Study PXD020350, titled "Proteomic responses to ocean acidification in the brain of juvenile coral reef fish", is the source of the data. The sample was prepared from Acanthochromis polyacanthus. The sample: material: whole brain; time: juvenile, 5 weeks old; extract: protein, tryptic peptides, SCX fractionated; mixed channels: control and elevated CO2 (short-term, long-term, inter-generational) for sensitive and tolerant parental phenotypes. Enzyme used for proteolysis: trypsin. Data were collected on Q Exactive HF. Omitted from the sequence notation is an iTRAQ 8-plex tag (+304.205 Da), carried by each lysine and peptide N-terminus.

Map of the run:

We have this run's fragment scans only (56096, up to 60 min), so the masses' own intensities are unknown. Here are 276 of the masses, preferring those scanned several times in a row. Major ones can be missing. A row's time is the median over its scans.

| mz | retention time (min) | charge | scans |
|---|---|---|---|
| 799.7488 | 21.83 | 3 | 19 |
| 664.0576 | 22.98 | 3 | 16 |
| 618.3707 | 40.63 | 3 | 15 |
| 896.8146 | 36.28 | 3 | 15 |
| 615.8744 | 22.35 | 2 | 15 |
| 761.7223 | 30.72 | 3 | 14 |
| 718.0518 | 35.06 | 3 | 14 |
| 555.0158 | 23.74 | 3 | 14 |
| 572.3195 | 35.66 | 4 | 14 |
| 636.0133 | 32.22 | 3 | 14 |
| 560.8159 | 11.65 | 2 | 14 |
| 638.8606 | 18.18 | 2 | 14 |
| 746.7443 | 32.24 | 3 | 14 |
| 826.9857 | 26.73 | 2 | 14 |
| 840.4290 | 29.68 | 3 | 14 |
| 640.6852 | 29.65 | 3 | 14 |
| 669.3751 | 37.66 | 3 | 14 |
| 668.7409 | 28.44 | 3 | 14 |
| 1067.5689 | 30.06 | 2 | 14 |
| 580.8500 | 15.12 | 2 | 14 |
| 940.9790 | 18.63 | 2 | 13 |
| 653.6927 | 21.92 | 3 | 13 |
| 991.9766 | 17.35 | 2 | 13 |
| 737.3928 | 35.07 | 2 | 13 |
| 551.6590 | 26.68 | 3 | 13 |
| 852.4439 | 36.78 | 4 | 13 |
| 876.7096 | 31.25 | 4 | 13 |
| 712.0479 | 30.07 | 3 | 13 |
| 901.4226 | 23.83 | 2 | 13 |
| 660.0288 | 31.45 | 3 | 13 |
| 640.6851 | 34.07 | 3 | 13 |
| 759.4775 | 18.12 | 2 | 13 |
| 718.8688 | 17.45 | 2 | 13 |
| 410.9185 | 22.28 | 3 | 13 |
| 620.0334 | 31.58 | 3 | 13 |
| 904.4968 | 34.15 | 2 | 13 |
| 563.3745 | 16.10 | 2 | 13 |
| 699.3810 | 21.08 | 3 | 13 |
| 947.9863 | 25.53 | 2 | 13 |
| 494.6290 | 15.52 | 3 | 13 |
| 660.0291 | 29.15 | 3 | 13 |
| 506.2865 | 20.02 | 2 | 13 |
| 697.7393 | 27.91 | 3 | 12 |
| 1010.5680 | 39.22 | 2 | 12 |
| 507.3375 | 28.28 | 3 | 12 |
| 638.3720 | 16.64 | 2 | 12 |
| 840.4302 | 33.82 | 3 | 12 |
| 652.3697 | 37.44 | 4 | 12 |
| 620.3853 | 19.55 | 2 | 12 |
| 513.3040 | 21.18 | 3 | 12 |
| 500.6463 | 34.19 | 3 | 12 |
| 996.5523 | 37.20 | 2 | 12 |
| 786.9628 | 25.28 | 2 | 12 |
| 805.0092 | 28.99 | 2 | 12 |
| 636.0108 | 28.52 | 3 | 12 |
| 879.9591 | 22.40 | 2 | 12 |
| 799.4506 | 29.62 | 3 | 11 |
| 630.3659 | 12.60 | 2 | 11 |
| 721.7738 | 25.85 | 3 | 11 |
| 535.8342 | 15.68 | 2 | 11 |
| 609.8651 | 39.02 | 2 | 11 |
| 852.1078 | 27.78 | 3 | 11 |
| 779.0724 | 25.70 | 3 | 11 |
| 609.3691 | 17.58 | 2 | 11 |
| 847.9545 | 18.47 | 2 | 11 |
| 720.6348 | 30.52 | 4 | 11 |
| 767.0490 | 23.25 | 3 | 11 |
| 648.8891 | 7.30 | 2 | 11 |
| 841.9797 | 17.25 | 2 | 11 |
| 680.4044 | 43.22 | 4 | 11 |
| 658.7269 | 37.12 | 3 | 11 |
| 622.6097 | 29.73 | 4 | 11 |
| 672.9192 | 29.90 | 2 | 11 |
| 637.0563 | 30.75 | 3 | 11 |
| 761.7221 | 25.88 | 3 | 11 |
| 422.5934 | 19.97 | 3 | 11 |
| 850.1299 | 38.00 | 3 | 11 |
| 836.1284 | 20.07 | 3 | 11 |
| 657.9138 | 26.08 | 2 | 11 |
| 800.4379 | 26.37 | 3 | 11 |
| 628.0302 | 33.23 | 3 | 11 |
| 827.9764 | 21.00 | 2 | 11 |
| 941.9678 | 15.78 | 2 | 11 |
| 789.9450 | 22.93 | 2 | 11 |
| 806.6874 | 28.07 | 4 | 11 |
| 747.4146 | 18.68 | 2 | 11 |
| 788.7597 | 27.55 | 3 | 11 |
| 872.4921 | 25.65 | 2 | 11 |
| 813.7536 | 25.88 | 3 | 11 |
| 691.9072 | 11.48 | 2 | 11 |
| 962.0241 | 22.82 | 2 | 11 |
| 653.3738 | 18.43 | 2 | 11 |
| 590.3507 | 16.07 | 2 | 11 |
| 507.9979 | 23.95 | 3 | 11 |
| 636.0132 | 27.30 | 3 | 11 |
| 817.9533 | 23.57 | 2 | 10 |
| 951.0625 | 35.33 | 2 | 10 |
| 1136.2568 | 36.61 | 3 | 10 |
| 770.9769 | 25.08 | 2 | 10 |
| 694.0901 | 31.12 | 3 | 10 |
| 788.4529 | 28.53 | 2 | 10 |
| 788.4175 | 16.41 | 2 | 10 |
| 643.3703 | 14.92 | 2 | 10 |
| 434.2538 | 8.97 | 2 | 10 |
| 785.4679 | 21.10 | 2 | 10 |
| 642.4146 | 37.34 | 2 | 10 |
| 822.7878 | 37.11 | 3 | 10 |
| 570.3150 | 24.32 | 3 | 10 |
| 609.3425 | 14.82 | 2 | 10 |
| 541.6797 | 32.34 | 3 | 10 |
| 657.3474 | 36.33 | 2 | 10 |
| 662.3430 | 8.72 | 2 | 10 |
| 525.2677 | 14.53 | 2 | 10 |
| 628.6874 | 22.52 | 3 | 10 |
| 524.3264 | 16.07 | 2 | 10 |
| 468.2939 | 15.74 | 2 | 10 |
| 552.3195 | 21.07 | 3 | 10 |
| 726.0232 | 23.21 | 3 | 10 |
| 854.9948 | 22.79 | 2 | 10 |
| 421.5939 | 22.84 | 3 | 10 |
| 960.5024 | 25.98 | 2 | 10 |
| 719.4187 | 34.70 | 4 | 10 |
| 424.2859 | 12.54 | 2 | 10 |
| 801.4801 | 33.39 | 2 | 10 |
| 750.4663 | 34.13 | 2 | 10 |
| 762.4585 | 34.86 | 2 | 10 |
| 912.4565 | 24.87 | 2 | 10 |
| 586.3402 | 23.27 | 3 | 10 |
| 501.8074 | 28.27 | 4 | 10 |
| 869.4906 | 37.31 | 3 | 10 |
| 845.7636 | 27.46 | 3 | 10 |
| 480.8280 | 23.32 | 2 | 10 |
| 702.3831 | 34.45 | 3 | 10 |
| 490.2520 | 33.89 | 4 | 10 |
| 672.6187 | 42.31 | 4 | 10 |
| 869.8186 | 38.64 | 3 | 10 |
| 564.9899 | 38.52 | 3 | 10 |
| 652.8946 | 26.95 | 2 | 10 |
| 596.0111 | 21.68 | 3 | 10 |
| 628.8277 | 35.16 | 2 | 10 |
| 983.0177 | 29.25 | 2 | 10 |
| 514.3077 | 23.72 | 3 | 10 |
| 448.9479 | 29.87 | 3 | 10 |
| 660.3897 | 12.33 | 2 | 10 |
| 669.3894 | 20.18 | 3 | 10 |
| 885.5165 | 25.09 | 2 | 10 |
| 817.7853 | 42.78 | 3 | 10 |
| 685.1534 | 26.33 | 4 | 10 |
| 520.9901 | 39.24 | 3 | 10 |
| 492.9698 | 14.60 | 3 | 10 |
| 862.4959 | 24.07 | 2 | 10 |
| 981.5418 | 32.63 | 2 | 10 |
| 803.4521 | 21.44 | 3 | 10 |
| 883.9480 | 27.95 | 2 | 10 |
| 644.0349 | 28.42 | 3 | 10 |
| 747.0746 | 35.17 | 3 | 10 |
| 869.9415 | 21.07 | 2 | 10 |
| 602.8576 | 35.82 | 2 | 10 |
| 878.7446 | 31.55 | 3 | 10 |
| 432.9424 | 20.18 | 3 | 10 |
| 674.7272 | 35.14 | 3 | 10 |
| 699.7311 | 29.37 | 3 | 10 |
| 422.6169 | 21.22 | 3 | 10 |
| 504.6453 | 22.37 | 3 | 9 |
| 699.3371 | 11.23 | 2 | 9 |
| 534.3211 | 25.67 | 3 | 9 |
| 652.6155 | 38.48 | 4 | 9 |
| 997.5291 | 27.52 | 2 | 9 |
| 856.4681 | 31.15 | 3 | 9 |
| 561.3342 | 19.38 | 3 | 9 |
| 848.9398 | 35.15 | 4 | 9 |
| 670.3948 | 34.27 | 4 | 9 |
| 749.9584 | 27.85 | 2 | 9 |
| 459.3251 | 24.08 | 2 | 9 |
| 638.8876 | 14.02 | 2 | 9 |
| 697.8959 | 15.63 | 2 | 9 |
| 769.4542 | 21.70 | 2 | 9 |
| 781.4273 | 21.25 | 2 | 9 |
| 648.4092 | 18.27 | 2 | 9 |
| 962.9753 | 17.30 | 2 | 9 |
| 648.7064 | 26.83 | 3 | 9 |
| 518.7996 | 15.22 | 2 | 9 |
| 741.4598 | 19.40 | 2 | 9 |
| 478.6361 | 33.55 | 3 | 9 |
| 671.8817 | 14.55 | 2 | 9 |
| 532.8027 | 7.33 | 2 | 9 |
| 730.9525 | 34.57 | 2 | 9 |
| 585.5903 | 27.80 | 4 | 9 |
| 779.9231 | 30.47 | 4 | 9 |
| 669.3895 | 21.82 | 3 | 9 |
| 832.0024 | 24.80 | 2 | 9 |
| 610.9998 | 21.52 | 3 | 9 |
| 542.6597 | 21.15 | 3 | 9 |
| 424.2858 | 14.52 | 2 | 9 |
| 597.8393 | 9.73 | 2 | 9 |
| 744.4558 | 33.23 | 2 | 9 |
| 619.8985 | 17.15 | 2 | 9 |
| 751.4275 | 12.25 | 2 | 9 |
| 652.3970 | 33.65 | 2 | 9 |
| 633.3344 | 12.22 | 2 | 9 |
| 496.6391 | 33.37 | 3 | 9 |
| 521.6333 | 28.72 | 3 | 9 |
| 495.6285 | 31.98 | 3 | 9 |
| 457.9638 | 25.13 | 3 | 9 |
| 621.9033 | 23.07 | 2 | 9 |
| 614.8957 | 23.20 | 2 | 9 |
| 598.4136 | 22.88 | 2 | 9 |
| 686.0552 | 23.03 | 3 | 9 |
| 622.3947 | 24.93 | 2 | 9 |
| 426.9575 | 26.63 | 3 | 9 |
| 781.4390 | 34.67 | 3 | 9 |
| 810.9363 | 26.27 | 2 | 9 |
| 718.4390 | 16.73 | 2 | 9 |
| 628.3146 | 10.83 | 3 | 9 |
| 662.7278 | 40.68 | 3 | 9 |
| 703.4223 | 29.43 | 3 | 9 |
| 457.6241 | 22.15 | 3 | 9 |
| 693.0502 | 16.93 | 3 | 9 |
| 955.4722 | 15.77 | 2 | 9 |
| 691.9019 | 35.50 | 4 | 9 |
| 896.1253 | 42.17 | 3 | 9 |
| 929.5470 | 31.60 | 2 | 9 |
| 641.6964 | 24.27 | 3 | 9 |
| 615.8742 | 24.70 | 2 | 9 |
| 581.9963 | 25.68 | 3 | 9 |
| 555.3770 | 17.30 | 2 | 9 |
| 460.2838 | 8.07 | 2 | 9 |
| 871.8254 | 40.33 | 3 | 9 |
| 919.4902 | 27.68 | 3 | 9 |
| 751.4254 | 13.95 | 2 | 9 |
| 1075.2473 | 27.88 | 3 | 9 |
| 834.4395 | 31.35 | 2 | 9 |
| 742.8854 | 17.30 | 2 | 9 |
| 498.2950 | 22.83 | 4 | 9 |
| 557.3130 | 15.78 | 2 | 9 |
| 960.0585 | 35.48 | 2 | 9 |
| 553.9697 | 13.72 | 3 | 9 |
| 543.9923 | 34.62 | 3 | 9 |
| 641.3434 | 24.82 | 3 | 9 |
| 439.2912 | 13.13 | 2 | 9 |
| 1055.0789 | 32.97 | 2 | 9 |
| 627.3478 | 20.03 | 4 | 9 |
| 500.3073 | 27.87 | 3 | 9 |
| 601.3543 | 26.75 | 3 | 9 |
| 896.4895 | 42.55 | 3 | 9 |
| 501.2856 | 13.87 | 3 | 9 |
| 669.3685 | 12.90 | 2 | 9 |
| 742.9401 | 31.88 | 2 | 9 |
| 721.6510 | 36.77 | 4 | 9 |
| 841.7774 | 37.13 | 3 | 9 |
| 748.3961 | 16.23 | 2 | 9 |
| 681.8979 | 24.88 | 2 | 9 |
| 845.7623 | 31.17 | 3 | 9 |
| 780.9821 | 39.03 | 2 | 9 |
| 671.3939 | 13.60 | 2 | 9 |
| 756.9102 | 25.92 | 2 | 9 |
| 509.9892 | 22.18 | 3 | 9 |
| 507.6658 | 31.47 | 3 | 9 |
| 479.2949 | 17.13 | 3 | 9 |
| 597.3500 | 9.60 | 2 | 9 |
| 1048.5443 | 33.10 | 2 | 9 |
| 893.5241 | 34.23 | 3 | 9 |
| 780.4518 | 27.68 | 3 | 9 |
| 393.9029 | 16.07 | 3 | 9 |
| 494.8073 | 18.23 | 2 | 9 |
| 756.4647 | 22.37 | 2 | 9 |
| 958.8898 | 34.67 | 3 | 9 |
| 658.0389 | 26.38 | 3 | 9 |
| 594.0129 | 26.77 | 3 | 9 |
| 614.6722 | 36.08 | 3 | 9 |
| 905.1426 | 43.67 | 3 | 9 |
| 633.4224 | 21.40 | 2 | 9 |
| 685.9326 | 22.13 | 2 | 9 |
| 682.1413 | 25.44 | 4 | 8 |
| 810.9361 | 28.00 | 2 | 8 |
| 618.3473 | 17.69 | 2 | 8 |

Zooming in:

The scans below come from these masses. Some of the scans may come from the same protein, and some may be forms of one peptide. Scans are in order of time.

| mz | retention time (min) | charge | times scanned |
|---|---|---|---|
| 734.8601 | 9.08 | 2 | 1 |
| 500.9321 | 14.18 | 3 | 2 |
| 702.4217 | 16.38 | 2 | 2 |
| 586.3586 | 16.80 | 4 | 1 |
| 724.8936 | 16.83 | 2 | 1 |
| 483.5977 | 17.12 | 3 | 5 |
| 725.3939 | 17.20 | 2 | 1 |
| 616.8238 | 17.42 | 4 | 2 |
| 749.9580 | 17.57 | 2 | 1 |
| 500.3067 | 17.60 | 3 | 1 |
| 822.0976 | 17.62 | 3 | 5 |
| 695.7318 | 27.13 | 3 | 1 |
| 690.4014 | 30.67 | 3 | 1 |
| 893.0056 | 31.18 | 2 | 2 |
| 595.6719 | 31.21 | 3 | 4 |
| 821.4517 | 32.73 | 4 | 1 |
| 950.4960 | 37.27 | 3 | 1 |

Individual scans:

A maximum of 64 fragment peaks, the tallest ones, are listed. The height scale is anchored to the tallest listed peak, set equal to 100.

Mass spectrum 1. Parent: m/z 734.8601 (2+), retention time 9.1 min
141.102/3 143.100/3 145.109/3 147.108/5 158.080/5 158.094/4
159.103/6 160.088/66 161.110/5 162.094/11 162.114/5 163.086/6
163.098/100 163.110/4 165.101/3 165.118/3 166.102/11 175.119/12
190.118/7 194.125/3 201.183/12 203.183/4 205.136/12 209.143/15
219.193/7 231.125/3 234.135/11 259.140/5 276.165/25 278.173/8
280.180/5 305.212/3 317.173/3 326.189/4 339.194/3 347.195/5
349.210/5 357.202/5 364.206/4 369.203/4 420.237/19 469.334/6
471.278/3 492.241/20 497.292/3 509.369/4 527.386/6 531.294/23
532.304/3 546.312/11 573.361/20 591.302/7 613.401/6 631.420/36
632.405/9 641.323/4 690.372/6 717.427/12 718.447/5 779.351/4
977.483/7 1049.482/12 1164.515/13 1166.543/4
Peptide call: DGNVTADSETR [very high]
Matched peaks: 158.094 = y1-NH3, 175.119 = y1, 259.140 = y2-NH3, 276.165 = y2, 305.212 = whole tag, 420.237 = b1, 492.241 = y4, 591.302 = b3, 690.372 = b4, 779.351 = y7, 977.483 = b7, 1049.482 = y10

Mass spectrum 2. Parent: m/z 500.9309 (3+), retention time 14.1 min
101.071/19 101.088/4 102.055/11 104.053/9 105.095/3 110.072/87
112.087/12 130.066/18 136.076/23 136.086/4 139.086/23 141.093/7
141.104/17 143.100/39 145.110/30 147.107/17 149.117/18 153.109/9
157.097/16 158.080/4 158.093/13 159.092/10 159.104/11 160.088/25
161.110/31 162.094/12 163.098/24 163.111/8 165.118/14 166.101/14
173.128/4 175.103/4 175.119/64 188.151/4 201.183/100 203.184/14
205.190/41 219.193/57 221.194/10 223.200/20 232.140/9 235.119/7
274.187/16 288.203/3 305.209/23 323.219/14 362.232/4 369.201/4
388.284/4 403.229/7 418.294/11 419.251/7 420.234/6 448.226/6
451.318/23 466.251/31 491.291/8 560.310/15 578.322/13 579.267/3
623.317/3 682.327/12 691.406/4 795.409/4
Peptide call: WSLQSEPHGR [very high]
Matched peaks: 101.071 = immonium Q, 102.055 = immonium E, 110.072 = immonium H, 112.087 = immonium R-NH3, 158.093 = y1-NH3, 159.092 = immonium W, 175.119 = y1, 232.140 = y2, 369.201 = y3, 466.251 = y4, 491.291 = b1, 560.310 = b2-H2O, 578.322 = b2, 682.327 = y6, 691.406 = b3

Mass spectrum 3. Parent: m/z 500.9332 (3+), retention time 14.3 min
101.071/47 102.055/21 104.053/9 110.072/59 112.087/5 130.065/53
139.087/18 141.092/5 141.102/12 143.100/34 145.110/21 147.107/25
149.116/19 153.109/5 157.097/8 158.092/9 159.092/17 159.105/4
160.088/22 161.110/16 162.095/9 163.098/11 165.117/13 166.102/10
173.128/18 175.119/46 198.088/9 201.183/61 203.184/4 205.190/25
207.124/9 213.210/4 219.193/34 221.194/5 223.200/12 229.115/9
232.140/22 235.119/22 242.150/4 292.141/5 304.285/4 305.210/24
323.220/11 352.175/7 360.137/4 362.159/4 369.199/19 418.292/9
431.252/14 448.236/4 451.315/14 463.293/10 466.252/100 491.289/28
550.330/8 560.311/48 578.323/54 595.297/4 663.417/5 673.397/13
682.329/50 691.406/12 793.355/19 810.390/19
Same precursor as scan 2 and at about the same time. Recurring here: that scan's b1, b2, b3, y1, y2, y3, y4 and y6.
Peptide call: WSLQSEPHGR [very high]
Matched peaks: 101.071 = immonium Q, 102.055 = immonium E, 110.072 = immonium H, 112.087 = immonium R-NH3, 158.092 = y1-NH3, 159.092 = immonium W, 175.119 = y1, 207.124 = int PH-CO, 232.140 = y2, 235.119 = int PH, 242.150 = int LQ, 292.141 = int PHG, 305.210 = whole tag, 352.175 = y3-NH3, 369.199 = y3, 463.293 = a1, 466.252 = y4, 491.289 = b1, 550.330 = a2, 560.311 = b2-H2O, 578.323 = b2, 595.297 = y5, 663.417 = a3, 673.397 = b3-H2O, 682.329 = y6, 691.406 = b3, 793.355 = y7-NH3, 810.390 = y7

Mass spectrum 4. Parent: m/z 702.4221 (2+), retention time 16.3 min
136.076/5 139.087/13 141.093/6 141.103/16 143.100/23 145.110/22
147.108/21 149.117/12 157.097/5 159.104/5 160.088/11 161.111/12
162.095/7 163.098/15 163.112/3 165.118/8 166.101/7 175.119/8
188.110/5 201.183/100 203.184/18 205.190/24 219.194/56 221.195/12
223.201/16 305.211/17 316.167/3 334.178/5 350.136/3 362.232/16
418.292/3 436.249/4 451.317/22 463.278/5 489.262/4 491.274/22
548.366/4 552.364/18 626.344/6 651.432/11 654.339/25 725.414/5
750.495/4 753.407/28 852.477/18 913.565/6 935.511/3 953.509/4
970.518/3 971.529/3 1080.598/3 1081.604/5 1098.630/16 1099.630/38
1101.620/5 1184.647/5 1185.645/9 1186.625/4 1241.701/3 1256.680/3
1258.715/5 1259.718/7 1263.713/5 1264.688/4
Peptide call: GEYVVTK [very high]
Matched peaks: 136.076 = immonium Y, 305.211 = whole tag, 362.232 = b1, 451.317 = y1, 463.278 = a2, 491.274 = b2, 552.364 = y2, 626.344 = a3, 651.432 = y3, 654.339 = b3, 725.414 = a4, 750.495 = y4, 753.407 = b4, 852.477 = b5, 913.565 = y5, 935.511 = b6-H2O, 953.509 = b6

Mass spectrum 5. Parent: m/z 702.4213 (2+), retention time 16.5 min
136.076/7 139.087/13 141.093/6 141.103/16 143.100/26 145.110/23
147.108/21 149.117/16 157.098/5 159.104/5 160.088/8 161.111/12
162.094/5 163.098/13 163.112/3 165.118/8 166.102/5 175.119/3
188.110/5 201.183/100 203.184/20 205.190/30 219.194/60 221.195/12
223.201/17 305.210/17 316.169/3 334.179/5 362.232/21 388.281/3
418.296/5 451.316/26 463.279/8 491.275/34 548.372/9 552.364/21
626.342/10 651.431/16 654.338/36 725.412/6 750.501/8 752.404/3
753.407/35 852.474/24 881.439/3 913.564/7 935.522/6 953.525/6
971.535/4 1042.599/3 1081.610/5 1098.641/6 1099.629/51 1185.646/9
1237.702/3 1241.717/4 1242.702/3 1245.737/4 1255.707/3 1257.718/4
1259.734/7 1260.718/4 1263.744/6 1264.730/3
The same precursor as scan 4 and at about the same time. Recurring here: scan 4's b4, b5, b6, y1, y2, y3, y4 and y5.
Peptide call: GEYVVTK [very high]
Matched peaks: 136.076 = immonium Y, 305.210 = whole tag, 362.232 = b1, 451.316 = y1, 463.279 = a2, 491.275 = b2, 552.364 = y2, 626.342 = a3, 651.431 = y3, 654.338 = b3, 725.412 = a4, 750.501 = y4, 753.407 = b4, 852.474 = b5, 913.564 = y5, 953.525 = b6, 1042.599 = y6

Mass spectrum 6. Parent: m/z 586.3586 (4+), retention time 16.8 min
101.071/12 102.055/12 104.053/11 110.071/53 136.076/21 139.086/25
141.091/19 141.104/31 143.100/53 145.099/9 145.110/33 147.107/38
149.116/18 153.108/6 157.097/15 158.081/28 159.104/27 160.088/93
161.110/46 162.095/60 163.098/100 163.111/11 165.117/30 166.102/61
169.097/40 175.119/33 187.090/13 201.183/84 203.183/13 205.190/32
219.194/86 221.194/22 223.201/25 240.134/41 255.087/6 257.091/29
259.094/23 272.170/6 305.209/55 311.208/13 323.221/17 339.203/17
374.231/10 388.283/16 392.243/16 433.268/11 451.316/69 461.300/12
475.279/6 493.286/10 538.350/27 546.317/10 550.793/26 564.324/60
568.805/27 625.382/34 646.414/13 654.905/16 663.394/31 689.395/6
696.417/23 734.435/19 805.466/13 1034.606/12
Peptide call: STAVAAAKPAAVASSK [very high]
Matched peaks: 305.209 = whole tag, 392.243 = b1, 451.316 = y1, 475.279 = b2-H2O, 493.286 = b2, 538.350 = y2, 546.317 = b3-H2O, 564.324 = b3, 625.382 = y3, 654.905 = b8²⁺, 663.394 = b4, 696.417 = y4, 734.435 = b5, 805.466 = b6, 1034.606 = y8

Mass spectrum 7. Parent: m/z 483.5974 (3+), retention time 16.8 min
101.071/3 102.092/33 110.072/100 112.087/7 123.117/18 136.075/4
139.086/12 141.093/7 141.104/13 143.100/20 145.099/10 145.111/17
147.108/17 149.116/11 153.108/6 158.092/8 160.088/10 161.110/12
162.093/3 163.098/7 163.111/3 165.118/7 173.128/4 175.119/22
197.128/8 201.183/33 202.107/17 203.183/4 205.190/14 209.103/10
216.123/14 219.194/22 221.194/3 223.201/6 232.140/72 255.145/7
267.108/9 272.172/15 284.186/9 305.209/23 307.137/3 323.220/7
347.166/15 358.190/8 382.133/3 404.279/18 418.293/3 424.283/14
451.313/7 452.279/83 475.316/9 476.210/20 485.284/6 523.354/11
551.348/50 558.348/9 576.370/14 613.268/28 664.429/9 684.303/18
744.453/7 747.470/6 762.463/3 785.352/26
Peptide call: FVITAHEDGR [very high]
Matched peaks: 110.072 = immonium H, 112.087 = immonium R-NH3, 158.092 = y1-NH3, 175.119 = y1, 209.103 = int AH, 232.140 = y2, 267.108 = int HE, 305.209 = whole tag, 307.137 = y5²⁺, 347.166 = y3, 382.133 = int HED, 424.283 = a1, 452.279 = b1, 476.210 = y4, 523.354 = a2, 551.348 = b2, 613.268 = y5, 664.429 = b3, 684.303 = y6, 747.470 = b4-H2O, 785.352 = y7

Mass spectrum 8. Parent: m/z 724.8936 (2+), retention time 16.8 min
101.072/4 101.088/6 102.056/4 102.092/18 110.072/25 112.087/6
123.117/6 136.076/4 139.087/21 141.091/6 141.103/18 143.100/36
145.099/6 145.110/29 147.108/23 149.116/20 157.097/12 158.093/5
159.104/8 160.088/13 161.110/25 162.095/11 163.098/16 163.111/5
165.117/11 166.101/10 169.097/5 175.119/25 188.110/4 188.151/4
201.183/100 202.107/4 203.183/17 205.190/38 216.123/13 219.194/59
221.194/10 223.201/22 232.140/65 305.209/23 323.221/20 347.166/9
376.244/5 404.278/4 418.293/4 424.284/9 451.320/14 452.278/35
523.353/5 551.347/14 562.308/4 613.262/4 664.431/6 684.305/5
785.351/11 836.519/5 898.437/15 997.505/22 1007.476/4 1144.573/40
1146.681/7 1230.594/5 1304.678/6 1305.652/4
Same neutral mass as scan 7, at another charge and at about the same time. Shared peaks include that scan's b2, b3, y1, y2, y3, y5, y6 and y7.
Peptide call: FVITAHEDGR [very high]
Matched peaks: 102.056 = immonium E, 110.072 = immonium H, 112.087 = immonium R-NH3, 158.093 = y1-NH3, 175.119 = y1, 232.140 = y2, 305.209 = whole tag, 347.166 = y3, 424.284 = a1, 452.278 = b1, 523.353 = a2, 551.347 = b2, 613.262 = y5, 664.431 = b3, 684.305 = y6, 785.351 = y7, 836.519 = b5, 898.437 = y8, 997.505 = y9

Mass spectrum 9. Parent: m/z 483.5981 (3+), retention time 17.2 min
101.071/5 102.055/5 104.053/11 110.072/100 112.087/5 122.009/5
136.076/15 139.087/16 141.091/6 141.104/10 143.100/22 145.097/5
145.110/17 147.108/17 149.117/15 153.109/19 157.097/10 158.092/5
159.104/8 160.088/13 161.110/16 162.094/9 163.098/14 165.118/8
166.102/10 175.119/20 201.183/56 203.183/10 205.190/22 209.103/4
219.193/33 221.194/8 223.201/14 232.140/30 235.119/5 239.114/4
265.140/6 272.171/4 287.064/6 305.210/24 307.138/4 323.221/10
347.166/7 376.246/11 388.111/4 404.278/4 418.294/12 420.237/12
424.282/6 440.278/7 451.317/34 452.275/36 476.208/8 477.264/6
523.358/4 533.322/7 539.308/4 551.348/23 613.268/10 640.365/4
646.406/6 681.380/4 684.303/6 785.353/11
Same neutral mass as scan 8, at another charge and at about the same time. Recurring here: that scan's b1, b2, y1, y2, y3, y5, y6 and y7.
Peptide call: FVITAHEDGR [very high]
Matched peaks: 102.055 = immonium E, 110.072 = immonium H, 112.087 = immonium R-NH3, 158.092 = y1-NH3, 175.119 = y1, 232.140 = y2, 305.210 = whole tag, 307.138 = y5²⁺, 347.166 = y3, 424.282 = a1, 452.275 = b1, 476.208 = y4, 523.358 = a2, 551.348 = b2, 613.268 = y5, 684.303 = y6, 785.353 = y7

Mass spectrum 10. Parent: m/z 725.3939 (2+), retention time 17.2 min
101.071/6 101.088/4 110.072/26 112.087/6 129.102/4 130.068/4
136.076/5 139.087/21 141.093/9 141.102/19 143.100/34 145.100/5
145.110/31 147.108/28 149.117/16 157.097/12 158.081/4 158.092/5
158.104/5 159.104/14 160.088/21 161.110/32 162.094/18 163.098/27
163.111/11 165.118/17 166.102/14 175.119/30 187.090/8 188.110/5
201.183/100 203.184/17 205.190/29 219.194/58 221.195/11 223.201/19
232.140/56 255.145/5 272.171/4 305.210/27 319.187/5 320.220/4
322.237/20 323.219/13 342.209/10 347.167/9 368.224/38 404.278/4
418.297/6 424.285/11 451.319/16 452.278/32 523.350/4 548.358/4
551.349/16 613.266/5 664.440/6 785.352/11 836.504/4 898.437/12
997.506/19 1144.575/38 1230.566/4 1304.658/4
Peptide call: FVITAHEDGR via the M+1 peak [very high]
Matched peaks: 110.072 = immonium H, 112.087 = immonium R-NH3, 158.092 = y1-NH3, 175.119 = y1, 232.140 = y2, 305.210 = whole tag, 347.167 = y3, 424.285 = a1, 452.278 = b1, 523.350 = a2, 551.349 = b2, 613.266 = y5, 785.352 = y7, 898.437 = y8, 997.506 = y9

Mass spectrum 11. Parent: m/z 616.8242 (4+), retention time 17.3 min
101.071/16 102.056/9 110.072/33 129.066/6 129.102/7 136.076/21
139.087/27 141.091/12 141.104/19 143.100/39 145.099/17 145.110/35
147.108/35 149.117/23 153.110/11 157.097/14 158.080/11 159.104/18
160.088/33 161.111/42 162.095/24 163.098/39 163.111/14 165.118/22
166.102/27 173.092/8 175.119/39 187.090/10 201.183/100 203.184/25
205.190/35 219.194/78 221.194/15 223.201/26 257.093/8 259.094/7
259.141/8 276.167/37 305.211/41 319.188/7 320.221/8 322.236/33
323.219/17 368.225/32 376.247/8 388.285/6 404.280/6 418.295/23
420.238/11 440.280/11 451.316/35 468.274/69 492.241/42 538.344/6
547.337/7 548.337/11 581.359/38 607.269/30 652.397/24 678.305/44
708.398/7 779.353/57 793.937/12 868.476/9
Against scan 1, this peptide measures about 995.56 Da heavier. The peaks in common include scan 1's y1, y2, y4 and y7.
Peptide call: YLATDKDGNVTADSETR [very high]
Matched peaks: 102.056 = immonium E, 136.076 = immonium Y, 175.119 = y1, 259.141 = y2-NH3, 276.167 = y2, 305.211 = whole tag, 440.280 = a1, 468.274 = b1, 492.241 = y4, 581.359 = b2, 607.269 = y5, 652.397 = b3, 678.305 = y6, 708.398 = b7²⁺, 779.353 = y7, 793.937 = b9²⁺, 868.476 = b5

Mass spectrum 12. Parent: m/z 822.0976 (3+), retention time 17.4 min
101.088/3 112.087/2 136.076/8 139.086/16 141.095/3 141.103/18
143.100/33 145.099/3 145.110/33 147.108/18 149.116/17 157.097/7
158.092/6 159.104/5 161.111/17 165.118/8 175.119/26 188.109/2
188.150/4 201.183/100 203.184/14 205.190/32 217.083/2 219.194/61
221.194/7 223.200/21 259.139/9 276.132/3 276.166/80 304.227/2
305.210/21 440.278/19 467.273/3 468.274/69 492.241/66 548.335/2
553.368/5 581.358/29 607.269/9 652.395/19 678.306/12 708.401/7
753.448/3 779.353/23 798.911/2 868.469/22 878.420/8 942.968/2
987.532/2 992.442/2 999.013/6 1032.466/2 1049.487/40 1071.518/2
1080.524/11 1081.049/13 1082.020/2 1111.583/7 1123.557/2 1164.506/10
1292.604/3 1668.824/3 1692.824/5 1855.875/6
The same neutral mass as scan 11, at another charge and at about the same time. Shared peaks include that scan's b5, b7²⁺, y1, y2, y4, y5, y6 and y7.
Peptide call: YLATDKDGNVTADSETR [very high]
Matched peaks: 112.087 = immonium R-NH3, 136.076 = immonium Y, 158.092 = y1-NH3, 175.119 = y1, 217.083 = int TD, 259.139 = y2-NH3, 276.166 = y2, 440.278 = a1, 468.274 = b1, 492.241 = y4, 548.335 = int DK, 553.368 = a2, 581.358 = b2, 607.269 = y5, 652.395 = b3, 678.306 = y6, 708.401 = b7²⁺, 753.448 = b4, 779.353 = y7, 798.911 = y12²⁺, 868.469 = b5, 878.420 = y8, 999.013 = y16²⁺, 1032.466 = y10-NH3, 1049.487 = y10, 1164.506 = y11

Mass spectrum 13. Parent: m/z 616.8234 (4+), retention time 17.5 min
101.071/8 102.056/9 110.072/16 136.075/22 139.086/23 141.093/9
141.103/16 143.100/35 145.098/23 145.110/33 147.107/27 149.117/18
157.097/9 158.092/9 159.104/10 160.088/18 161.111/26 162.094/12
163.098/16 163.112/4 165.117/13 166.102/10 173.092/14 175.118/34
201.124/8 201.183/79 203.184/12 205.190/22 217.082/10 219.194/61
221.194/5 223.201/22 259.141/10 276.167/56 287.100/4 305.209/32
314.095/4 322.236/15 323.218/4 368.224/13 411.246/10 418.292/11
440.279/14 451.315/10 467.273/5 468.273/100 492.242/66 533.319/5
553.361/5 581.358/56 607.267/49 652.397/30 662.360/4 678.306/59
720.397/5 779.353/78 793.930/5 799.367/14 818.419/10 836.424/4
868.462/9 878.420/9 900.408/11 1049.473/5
Same precursor as scan 11 and at about the same time. The peaks in common include that scan's b5, b9²⁺, y1, y2, y4, y5, y6 and y7.
Peptide call: YLATDKDGNVTADSETR [very high]
Matched peaks: 102.056 = immonium E, 136.075 = immonium Y, 145.098 = int AT-CO, 158.092 = y1-NH3, 173.092 = int AT, 175.118 = y1, 201.124 = int VT, 217.082 = int TD, 259.141 = y2-NH3, 276.167 = y2, 287.100 = int DGN, 305.209 = whole tag, 440.279 = a1, 468.273 = b1, 492.242 = y4, 553.361 = a2, 581.358 = b2, 607.267 = y5, 652.397 = b3, 678.306 = y6, 779.353 = y7, 793.930 = b9²⁺, 868.462 = b5, 878.420 = y8, 1049.473 = y10

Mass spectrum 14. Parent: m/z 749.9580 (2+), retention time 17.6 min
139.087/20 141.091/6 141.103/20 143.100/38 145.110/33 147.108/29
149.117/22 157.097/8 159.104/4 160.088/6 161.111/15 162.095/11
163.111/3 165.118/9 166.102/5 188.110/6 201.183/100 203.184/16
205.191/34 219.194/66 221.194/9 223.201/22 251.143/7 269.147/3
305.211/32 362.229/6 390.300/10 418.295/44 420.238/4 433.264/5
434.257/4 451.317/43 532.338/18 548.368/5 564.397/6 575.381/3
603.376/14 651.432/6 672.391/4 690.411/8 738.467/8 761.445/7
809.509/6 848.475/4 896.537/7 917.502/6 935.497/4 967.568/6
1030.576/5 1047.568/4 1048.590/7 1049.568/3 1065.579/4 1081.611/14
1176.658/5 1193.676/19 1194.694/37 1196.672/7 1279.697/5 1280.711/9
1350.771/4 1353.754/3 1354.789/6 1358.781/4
Peptide call: INASASSLK [very high]
Matched peaks: 305.211 = whole tag, 390.300 = a1, 418.295 = b1, 451.317 = y1, 532.338 = b2, 564.397 = y2, 575.381 = a3, 603.376 = b3, 651.432 = y3, 672.391 = b4-H2O, 690.411 = b4, 738.467 = y4, 761.445 = b5, 809.509 = y5, 848.475 = b6, 896.537 = y6, 917.502 = b7-H2O, 935.497 = b7, 967.568 = y7, 1030.576 = b8-H2O, 1048.590 = b8, 1081.611 = y8

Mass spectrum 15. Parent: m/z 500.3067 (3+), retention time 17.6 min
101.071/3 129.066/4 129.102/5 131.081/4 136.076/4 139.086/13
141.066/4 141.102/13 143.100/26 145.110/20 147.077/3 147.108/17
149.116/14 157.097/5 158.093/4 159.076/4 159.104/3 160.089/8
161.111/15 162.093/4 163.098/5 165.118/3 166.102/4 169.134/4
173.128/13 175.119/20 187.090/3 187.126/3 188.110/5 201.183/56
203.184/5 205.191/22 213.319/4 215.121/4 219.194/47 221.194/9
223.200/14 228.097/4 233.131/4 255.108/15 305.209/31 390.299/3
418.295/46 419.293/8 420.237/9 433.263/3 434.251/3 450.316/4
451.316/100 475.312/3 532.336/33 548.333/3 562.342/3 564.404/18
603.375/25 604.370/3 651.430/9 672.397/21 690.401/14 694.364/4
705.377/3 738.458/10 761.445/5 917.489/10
The same neutral mass as scan 14, at another charge and at about the same time. Recurring here: that scan's b2, b3, b4, b5, y1, y2, y3 and y4.
Peptide call: INASASSLK [very high]
Matched peaks: 305.209 = whole tag, 390.299 = a1, 418.295 = b1, 451.316 = y1, 532.336 = b2, 564.404 = y2, 603.375 = b3, 651.430 = y3, 672.397 = b4-H2O, 690.401 = b4, 738.458 = y4, 761.445 = b5, 917.489 = b7-H2O

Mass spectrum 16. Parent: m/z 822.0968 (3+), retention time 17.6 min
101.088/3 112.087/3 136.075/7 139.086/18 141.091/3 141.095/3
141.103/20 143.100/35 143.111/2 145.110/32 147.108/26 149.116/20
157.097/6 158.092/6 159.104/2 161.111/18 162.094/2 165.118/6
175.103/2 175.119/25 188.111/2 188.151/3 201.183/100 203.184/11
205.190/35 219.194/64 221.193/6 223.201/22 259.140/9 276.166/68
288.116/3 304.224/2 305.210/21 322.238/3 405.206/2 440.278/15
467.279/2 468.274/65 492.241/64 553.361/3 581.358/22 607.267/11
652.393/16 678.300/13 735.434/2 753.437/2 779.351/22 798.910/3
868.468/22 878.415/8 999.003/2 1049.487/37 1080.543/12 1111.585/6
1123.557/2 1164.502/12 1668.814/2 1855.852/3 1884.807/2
Same neutral mass as scan 11, at another charge and at about the same time. Recurring here: that scan's b3, b5, y1, y2, y4, y5, y6 and y7.
Peptide call: YLATDKDGNVTADSETR [very high]
Matched peaks: 112.087 = immonium R-NH3, 136.075 = immonium Y, 158.092 = y1-NH3, 175.119 = y1, 259.140 = y2-NH3, 276.166 = y2, 288.116 = int ATD, 305.210 = whole tag, 405.206 = y3, 440.278 = a1, 468.274 = b1, 492.241 = y4, 553.361 = a2, 581.358 = b2, 607.267 = y5, 652.393 = b3, 678.300 = y6, 735.434 = b4-H2O, 753.437 = b4, 779.351 = y7, 798.910 = y12²⁺, 868.468 = b5, 878.415 = y8, 999.003 = y16²⁺, 1049.487 = y10, 1164.502 = y11

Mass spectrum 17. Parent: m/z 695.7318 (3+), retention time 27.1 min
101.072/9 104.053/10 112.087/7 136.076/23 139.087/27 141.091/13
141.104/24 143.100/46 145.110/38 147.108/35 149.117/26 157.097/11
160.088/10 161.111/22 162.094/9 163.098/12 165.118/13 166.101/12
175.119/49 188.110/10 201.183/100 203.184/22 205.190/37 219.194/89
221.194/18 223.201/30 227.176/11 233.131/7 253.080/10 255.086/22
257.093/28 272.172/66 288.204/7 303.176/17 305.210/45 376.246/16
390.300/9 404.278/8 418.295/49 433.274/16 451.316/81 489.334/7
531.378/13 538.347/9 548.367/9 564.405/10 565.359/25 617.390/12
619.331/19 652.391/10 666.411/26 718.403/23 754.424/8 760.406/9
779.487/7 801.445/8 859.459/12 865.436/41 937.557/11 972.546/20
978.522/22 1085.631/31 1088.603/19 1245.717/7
Peptide call: QADVM[+15.9949]IVAGTLTNK [very high]
Matched peaks: 101.072 = immonium Q, 104.053 = immonium M, 305.210 = whole tag, 433.274 = b1, 451.316 = y1, 565.359 = y2, 619.331 = b3, 666.411 = y3, 718.403 = b4, 779.487 = y4, 865.436 = b5, 937.557 = y6, 978.522 = b6

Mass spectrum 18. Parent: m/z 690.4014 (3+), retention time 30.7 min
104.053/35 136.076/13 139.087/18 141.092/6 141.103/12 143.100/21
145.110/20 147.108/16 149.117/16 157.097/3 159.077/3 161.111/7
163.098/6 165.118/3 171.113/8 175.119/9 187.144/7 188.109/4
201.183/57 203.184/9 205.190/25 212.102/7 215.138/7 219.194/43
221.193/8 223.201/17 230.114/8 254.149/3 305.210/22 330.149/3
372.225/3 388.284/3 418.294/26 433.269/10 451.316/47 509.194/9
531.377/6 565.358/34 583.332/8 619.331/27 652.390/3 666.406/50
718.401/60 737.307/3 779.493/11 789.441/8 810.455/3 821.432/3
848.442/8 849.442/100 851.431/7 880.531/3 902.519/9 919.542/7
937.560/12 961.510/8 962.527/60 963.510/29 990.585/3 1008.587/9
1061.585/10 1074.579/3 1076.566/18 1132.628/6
Against scan 17, the neutral mass is about 15.99 Da lighter. Shared peaks include scan 17's b1, b3, b4, y1, y2, y3, y4 and y6. Shifted by that mass: scan 17's b5 to 849.442, b6 to 962.527.
Peptide call: QADVMIVAGTLTNK [very high]
Matched peaks: 104.053 = immonium M, 159.077 = int GT, 171.113 = int VA, 187.144 = int TL-CO, 212.102 = int AGT-H2O, 215.138 = int TL, 230.114 = int AGT, 305.210 = whole tag, 433.269 = b1, 451.316 = y1, 565.358 = y2, 619.331 = b3, 666.406 = y3, 718.401 = b4, 779.493 = y4, 810.455 = y13-NH3²⁺, 849.442 = b5, 880.531 = y5, 919.542 = y6-H2O, 937.560 = y6, 962.527 = b6, 990.585 = y7-H2O, 1008.587 = y7, 1061.585 = b7, 1132.628 = b8

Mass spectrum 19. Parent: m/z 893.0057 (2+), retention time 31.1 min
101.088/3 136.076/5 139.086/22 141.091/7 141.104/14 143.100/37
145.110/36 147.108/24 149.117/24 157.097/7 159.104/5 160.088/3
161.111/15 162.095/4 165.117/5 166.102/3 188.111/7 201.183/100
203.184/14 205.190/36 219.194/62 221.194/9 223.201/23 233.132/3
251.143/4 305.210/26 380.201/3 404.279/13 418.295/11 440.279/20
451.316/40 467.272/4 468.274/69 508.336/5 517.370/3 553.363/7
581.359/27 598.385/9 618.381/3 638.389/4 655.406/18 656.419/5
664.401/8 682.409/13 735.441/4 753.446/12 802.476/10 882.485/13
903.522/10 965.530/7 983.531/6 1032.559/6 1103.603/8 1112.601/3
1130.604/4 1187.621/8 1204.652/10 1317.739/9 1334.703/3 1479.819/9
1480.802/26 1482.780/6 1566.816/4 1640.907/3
Peptide call: YLTAETFGFK [very high]
Matched peaks: 136.076 = immonium Y, 305.210 = whole tag, 440.279 = a1, 451.316 = y1, 468.274 = b1, 553.363 = a2, 581.359 = b2, 598.385 = y2, 638.389 = y3-NH3, 655.406 = y3, 664.401 = b3-H2O, 682.409 = b3, 735.441 = b4-H2O, 753.446 = b4, 802.476 = y4, 882.485 = b5, 903.522 = y5, 965.530 = b6-H2O, 983.531 = b6, 1032.559 = y6, 1103.603 = y7, 1112.601 = b7-H2O, 1130.604 = b7, 1187.621 = b8, 1204.652 = y8, 1317.739 = y9, 1334.703 = b9

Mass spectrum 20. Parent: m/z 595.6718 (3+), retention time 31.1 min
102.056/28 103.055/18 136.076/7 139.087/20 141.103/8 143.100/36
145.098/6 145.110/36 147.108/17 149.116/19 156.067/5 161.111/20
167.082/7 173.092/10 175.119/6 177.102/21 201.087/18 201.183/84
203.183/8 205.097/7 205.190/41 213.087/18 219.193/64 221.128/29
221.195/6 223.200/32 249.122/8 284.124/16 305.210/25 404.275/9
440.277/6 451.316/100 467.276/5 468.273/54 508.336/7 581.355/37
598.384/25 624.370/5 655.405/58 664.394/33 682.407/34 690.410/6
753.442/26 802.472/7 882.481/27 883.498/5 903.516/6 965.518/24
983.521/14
Same neutral mass as scan 19, at another charge and at about the same time. Recurring here: that scan's b4, b5, b6, y1, y2, y3, y4 and y5.
Peptide call: YLTAETFGFK [very high]
Matched peaks: 102.056 = immonium E, 136.076 = immonium Y, 145.098 = int TA-CO, 173.092 = int TA, 177.102 = int FG-CO, 201.087 = int AE, 205.097 = int FG, 221.128 = int TF-CO, 249.122 = int TF, 305.210 = whole tag, 440.277 = a1, 451.316 = y1, 468.273 = b1, 581.355 = b2, 598.384 = y2, 655.405 = y3, 664.394 = b3-H2O, 682.407 = b3, 753.442 = b4, 802.472 = y4, 882.481 = b5, 903.516 = y5, 965.518 = b6-H2O, 983.521 = b6

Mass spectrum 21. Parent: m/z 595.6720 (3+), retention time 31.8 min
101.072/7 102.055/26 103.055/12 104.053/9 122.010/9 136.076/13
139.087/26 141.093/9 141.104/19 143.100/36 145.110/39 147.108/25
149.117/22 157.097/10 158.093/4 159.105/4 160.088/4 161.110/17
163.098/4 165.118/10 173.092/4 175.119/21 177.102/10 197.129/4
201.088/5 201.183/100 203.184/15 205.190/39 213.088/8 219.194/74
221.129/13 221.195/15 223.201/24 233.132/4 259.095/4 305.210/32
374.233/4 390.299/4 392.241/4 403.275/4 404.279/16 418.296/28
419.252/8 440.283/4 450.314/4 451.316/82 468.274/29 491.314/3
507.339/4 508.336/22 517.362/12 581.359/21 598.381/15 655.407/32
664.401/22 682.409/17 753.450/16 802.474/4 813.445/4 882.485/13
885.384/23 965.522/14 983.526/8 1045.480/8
The same precursor as scan 20. Shared peaks include that scan's b3, b4, b5, b6, y1, y2, y3 and y4.
Peptide call: YLTAETFGFK [very high]
Matched peaks: 102.055 = immonium E, 136.076 = immonium Y, 305.210 = whole tag, 440.283 = a1, 451.316 = y1, 468.274 = b1, 581.359 = b2, 598.381 = y2, 655.407 = y3, 664.401 = b3-H2O, 682.409 = b3, 753.450 = b4, 802.474 = y4, 882.485 = b5, 965.522 = b6-H2O, 983.526 = b6

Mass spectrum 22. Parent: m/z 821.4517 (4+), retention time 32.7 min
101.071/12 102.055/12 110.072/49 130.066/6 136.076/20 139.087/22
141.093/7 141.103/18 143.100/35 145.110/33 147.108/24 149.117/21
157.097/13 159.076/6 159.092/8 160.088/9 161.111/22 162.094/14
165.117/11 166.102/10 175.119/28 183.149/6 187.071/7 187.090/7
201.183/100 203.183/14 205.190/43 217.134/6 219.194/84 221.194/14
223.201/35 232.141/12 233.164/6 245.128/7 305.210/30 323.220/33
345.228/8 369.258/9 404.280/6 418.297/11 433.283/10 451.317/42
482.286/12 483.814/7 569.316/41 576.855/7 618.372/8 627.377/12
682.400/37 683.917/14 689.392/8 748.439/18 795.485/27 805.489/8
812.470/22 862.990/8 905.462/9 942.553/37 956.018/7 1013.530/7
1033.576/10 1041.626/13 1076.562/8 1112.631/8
Peptide call: KQTWTLEQTGEDGSAVFLLSHLGR via the M+1 peak [very high]
Matched peaks: 101.071 = immonium Q, 102.055 = immonium E, 110.072 = immonium H, 159.092 = immonium W, 175.119 = y1, 232.141 = y2, 305.210 = whole tag, 345.228 = y3, 369.258 = b1²⁺, 433.283 = b2²⁺, 482.286 = y4, 483.814 = b3²⁺, 569.316 = y5, 576.855 = b4²⁺, 618.372 = b5-H2O²⁺, 627.377 = b5²⁺, 682.400 = y6, 683.917 = b6²⁺, 748.439 = b7²⁺, 795.485 = y7, 812.470 = b8²⁺, 862.990 = b9²⁺, 942.553 = y8, 956.018 = b11²⁺, 1013.530 = b12²⁺, 1041.626 = y9, 1076.562 = b14-H2O²⁺

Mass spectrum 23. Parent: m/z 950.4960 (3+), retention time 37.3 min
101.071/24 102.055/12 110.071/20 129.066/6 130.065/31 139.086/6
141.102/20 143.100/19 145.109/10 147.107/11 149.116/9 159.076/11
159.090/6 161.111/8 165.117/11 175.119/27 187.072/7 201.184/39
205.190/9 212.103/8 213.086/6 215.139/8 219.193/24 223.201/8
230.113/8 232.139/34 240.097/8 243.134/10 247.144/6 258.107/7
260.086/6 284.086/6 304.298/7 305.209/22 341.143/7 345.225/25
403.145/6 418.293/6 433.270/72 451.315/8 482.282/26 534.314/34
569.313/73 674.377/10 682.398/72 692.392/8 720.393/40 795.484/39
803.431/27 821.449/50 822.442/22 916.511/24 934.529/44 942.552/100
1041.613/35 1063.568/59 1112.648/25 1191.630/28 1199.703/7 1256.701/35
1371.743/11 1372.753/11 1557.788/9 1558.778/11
Peptide call: QTWTLEQTGEDGSAVFLLSHLGR [very high]
Matched peaks: 101.071 = immonium Q, 102.055 = immonium E, 110.071 = immonium H, 159.076 = int TG, 159.090 = immonium W, 175.119 = y1, 187.072 = int GE, 212.103 = int QT-H2O, 215.139 = int TL, 230.113 = int QT, 232.139 = y2, 240.097 = int EQ-H2O, 243.134 = int LE, 247.144 = int VF, 258.107 = int EQ, 260.086 = int DGS, 305.209 = whole tag, 345.225 = y3, 403.145 = int TGED, 433.270 = b1, 482.282 = y4, 534.314 = b2, 569.313 = y5, 682.398 = y6, 692.392 = a3, 720.393 = b3, 795.484 = y7, 803.431 = b4-H2O, 821.449 = b4, 916.511 = b5-H2O, 934.529 = b5, 942.552 = y8, 1041.613 = y9, 1063.568 = b6, 1112.648 = y10, 1191.630 = b7, 1199.703 = y11, 1256.701 = y12, 1371.743 = y13, 1372.753 = y13 isotope, 1557.788 = y15

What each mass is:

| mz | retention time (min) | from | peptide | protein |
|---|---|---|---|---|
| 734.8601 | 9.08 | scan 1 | DGNVTADSETR | Fascin (A0A3Q1GQQ5) |
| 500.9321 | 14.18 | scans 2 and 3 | WSLQSEPHGR | Fascin (A0A3Q1GQQ5) |
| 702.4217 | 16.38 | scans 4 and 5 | GEYVVTK | NADH dehydrogenase [ubiquinone] iron-sulfur protein 7, mitochondrial (A0A3Q1FQE1) |
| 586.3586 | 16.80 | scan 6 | STAVAAAKPAAVASSK | NADH dehydrogenase [ubiquinone] iron-sulfur protein 7, mitochondrial (A0A3Q1FQE1) |
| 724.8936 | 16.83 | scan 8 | FVITAHEDGR | Fascin (A0A3Q1GQQ5) |
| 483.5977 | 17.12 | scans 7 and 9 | FVITAHEDGR | Fascin (A0A3Q1GQQ5) |
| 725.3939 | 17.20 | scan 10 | FVITAHEDGR via the M+1 peak | Fascin (A0A3Q1GQQ5) |
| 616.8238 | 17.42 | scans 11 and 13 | YLATDKDGNVTADSETR | Fascin (A0A3Q1GQQ5) |
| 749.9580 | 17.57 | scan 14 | INASASSLK | Fascin (A0A3Q1GQQ5) |
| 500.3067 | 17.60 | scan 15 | INASASSLK | Fascin (A0A3Q1GQQ5) |
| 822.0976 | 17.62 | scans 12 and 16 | YLATDKDGNVTADSETR | Fascin (A0A3Q1GQQ5) |
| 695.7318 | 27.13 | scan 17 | QADVM[+15.9949]IVAGTLTNK | NADH dehydrogenase [ubiquinone] iron-sulfur protein 7, mitochondrial (A0A3Q1FQE1) |
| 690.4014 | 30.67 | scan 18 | QADVMIVAGTLTNK | NADH dehydrogenase [ubiquinone] iron-sulfur protein 7, mitochondrial (A0A3Q1FQE1) |
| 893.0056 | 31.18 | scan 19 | YLTAETFGFK | Fascin (A0A3Q1GQQ5) |
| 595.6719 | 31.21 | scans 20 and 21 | YLTAETFGFK | Fascin (A0A3Q1GQQ5) |
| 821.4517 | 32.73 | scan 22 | KQTWTLEQTGEDGSAVFLLSHLGR via the M+1 peak | Fascin (A0A3Q1GQQ5) |
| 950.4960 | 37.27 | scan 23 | QTWTLEQTGEDGSAVFLLSHLGR | Fascin (A0A3Q1GQQ5) |

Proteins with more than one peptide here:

- Scans 1, 2, 3, 7, 8, 9, 10, 11, 12, 13, 14, 15, 16, 19, 20, 21, 22 and 23: 8 peptides of Fascin (A0A3Q1GQQ5). These scans cover residues 24-42, 44-84 and 90-109 of its 495 residues.
- Scans 4, 5, 6, 17 and 18: 3 peptides of NADH dehydrogenase [ubiquinone] iron-sulfur protein 7, mitochondrial (A0A3Q1FQE1). These scans cover residues 50-72 and 122-135 of its 219 residues.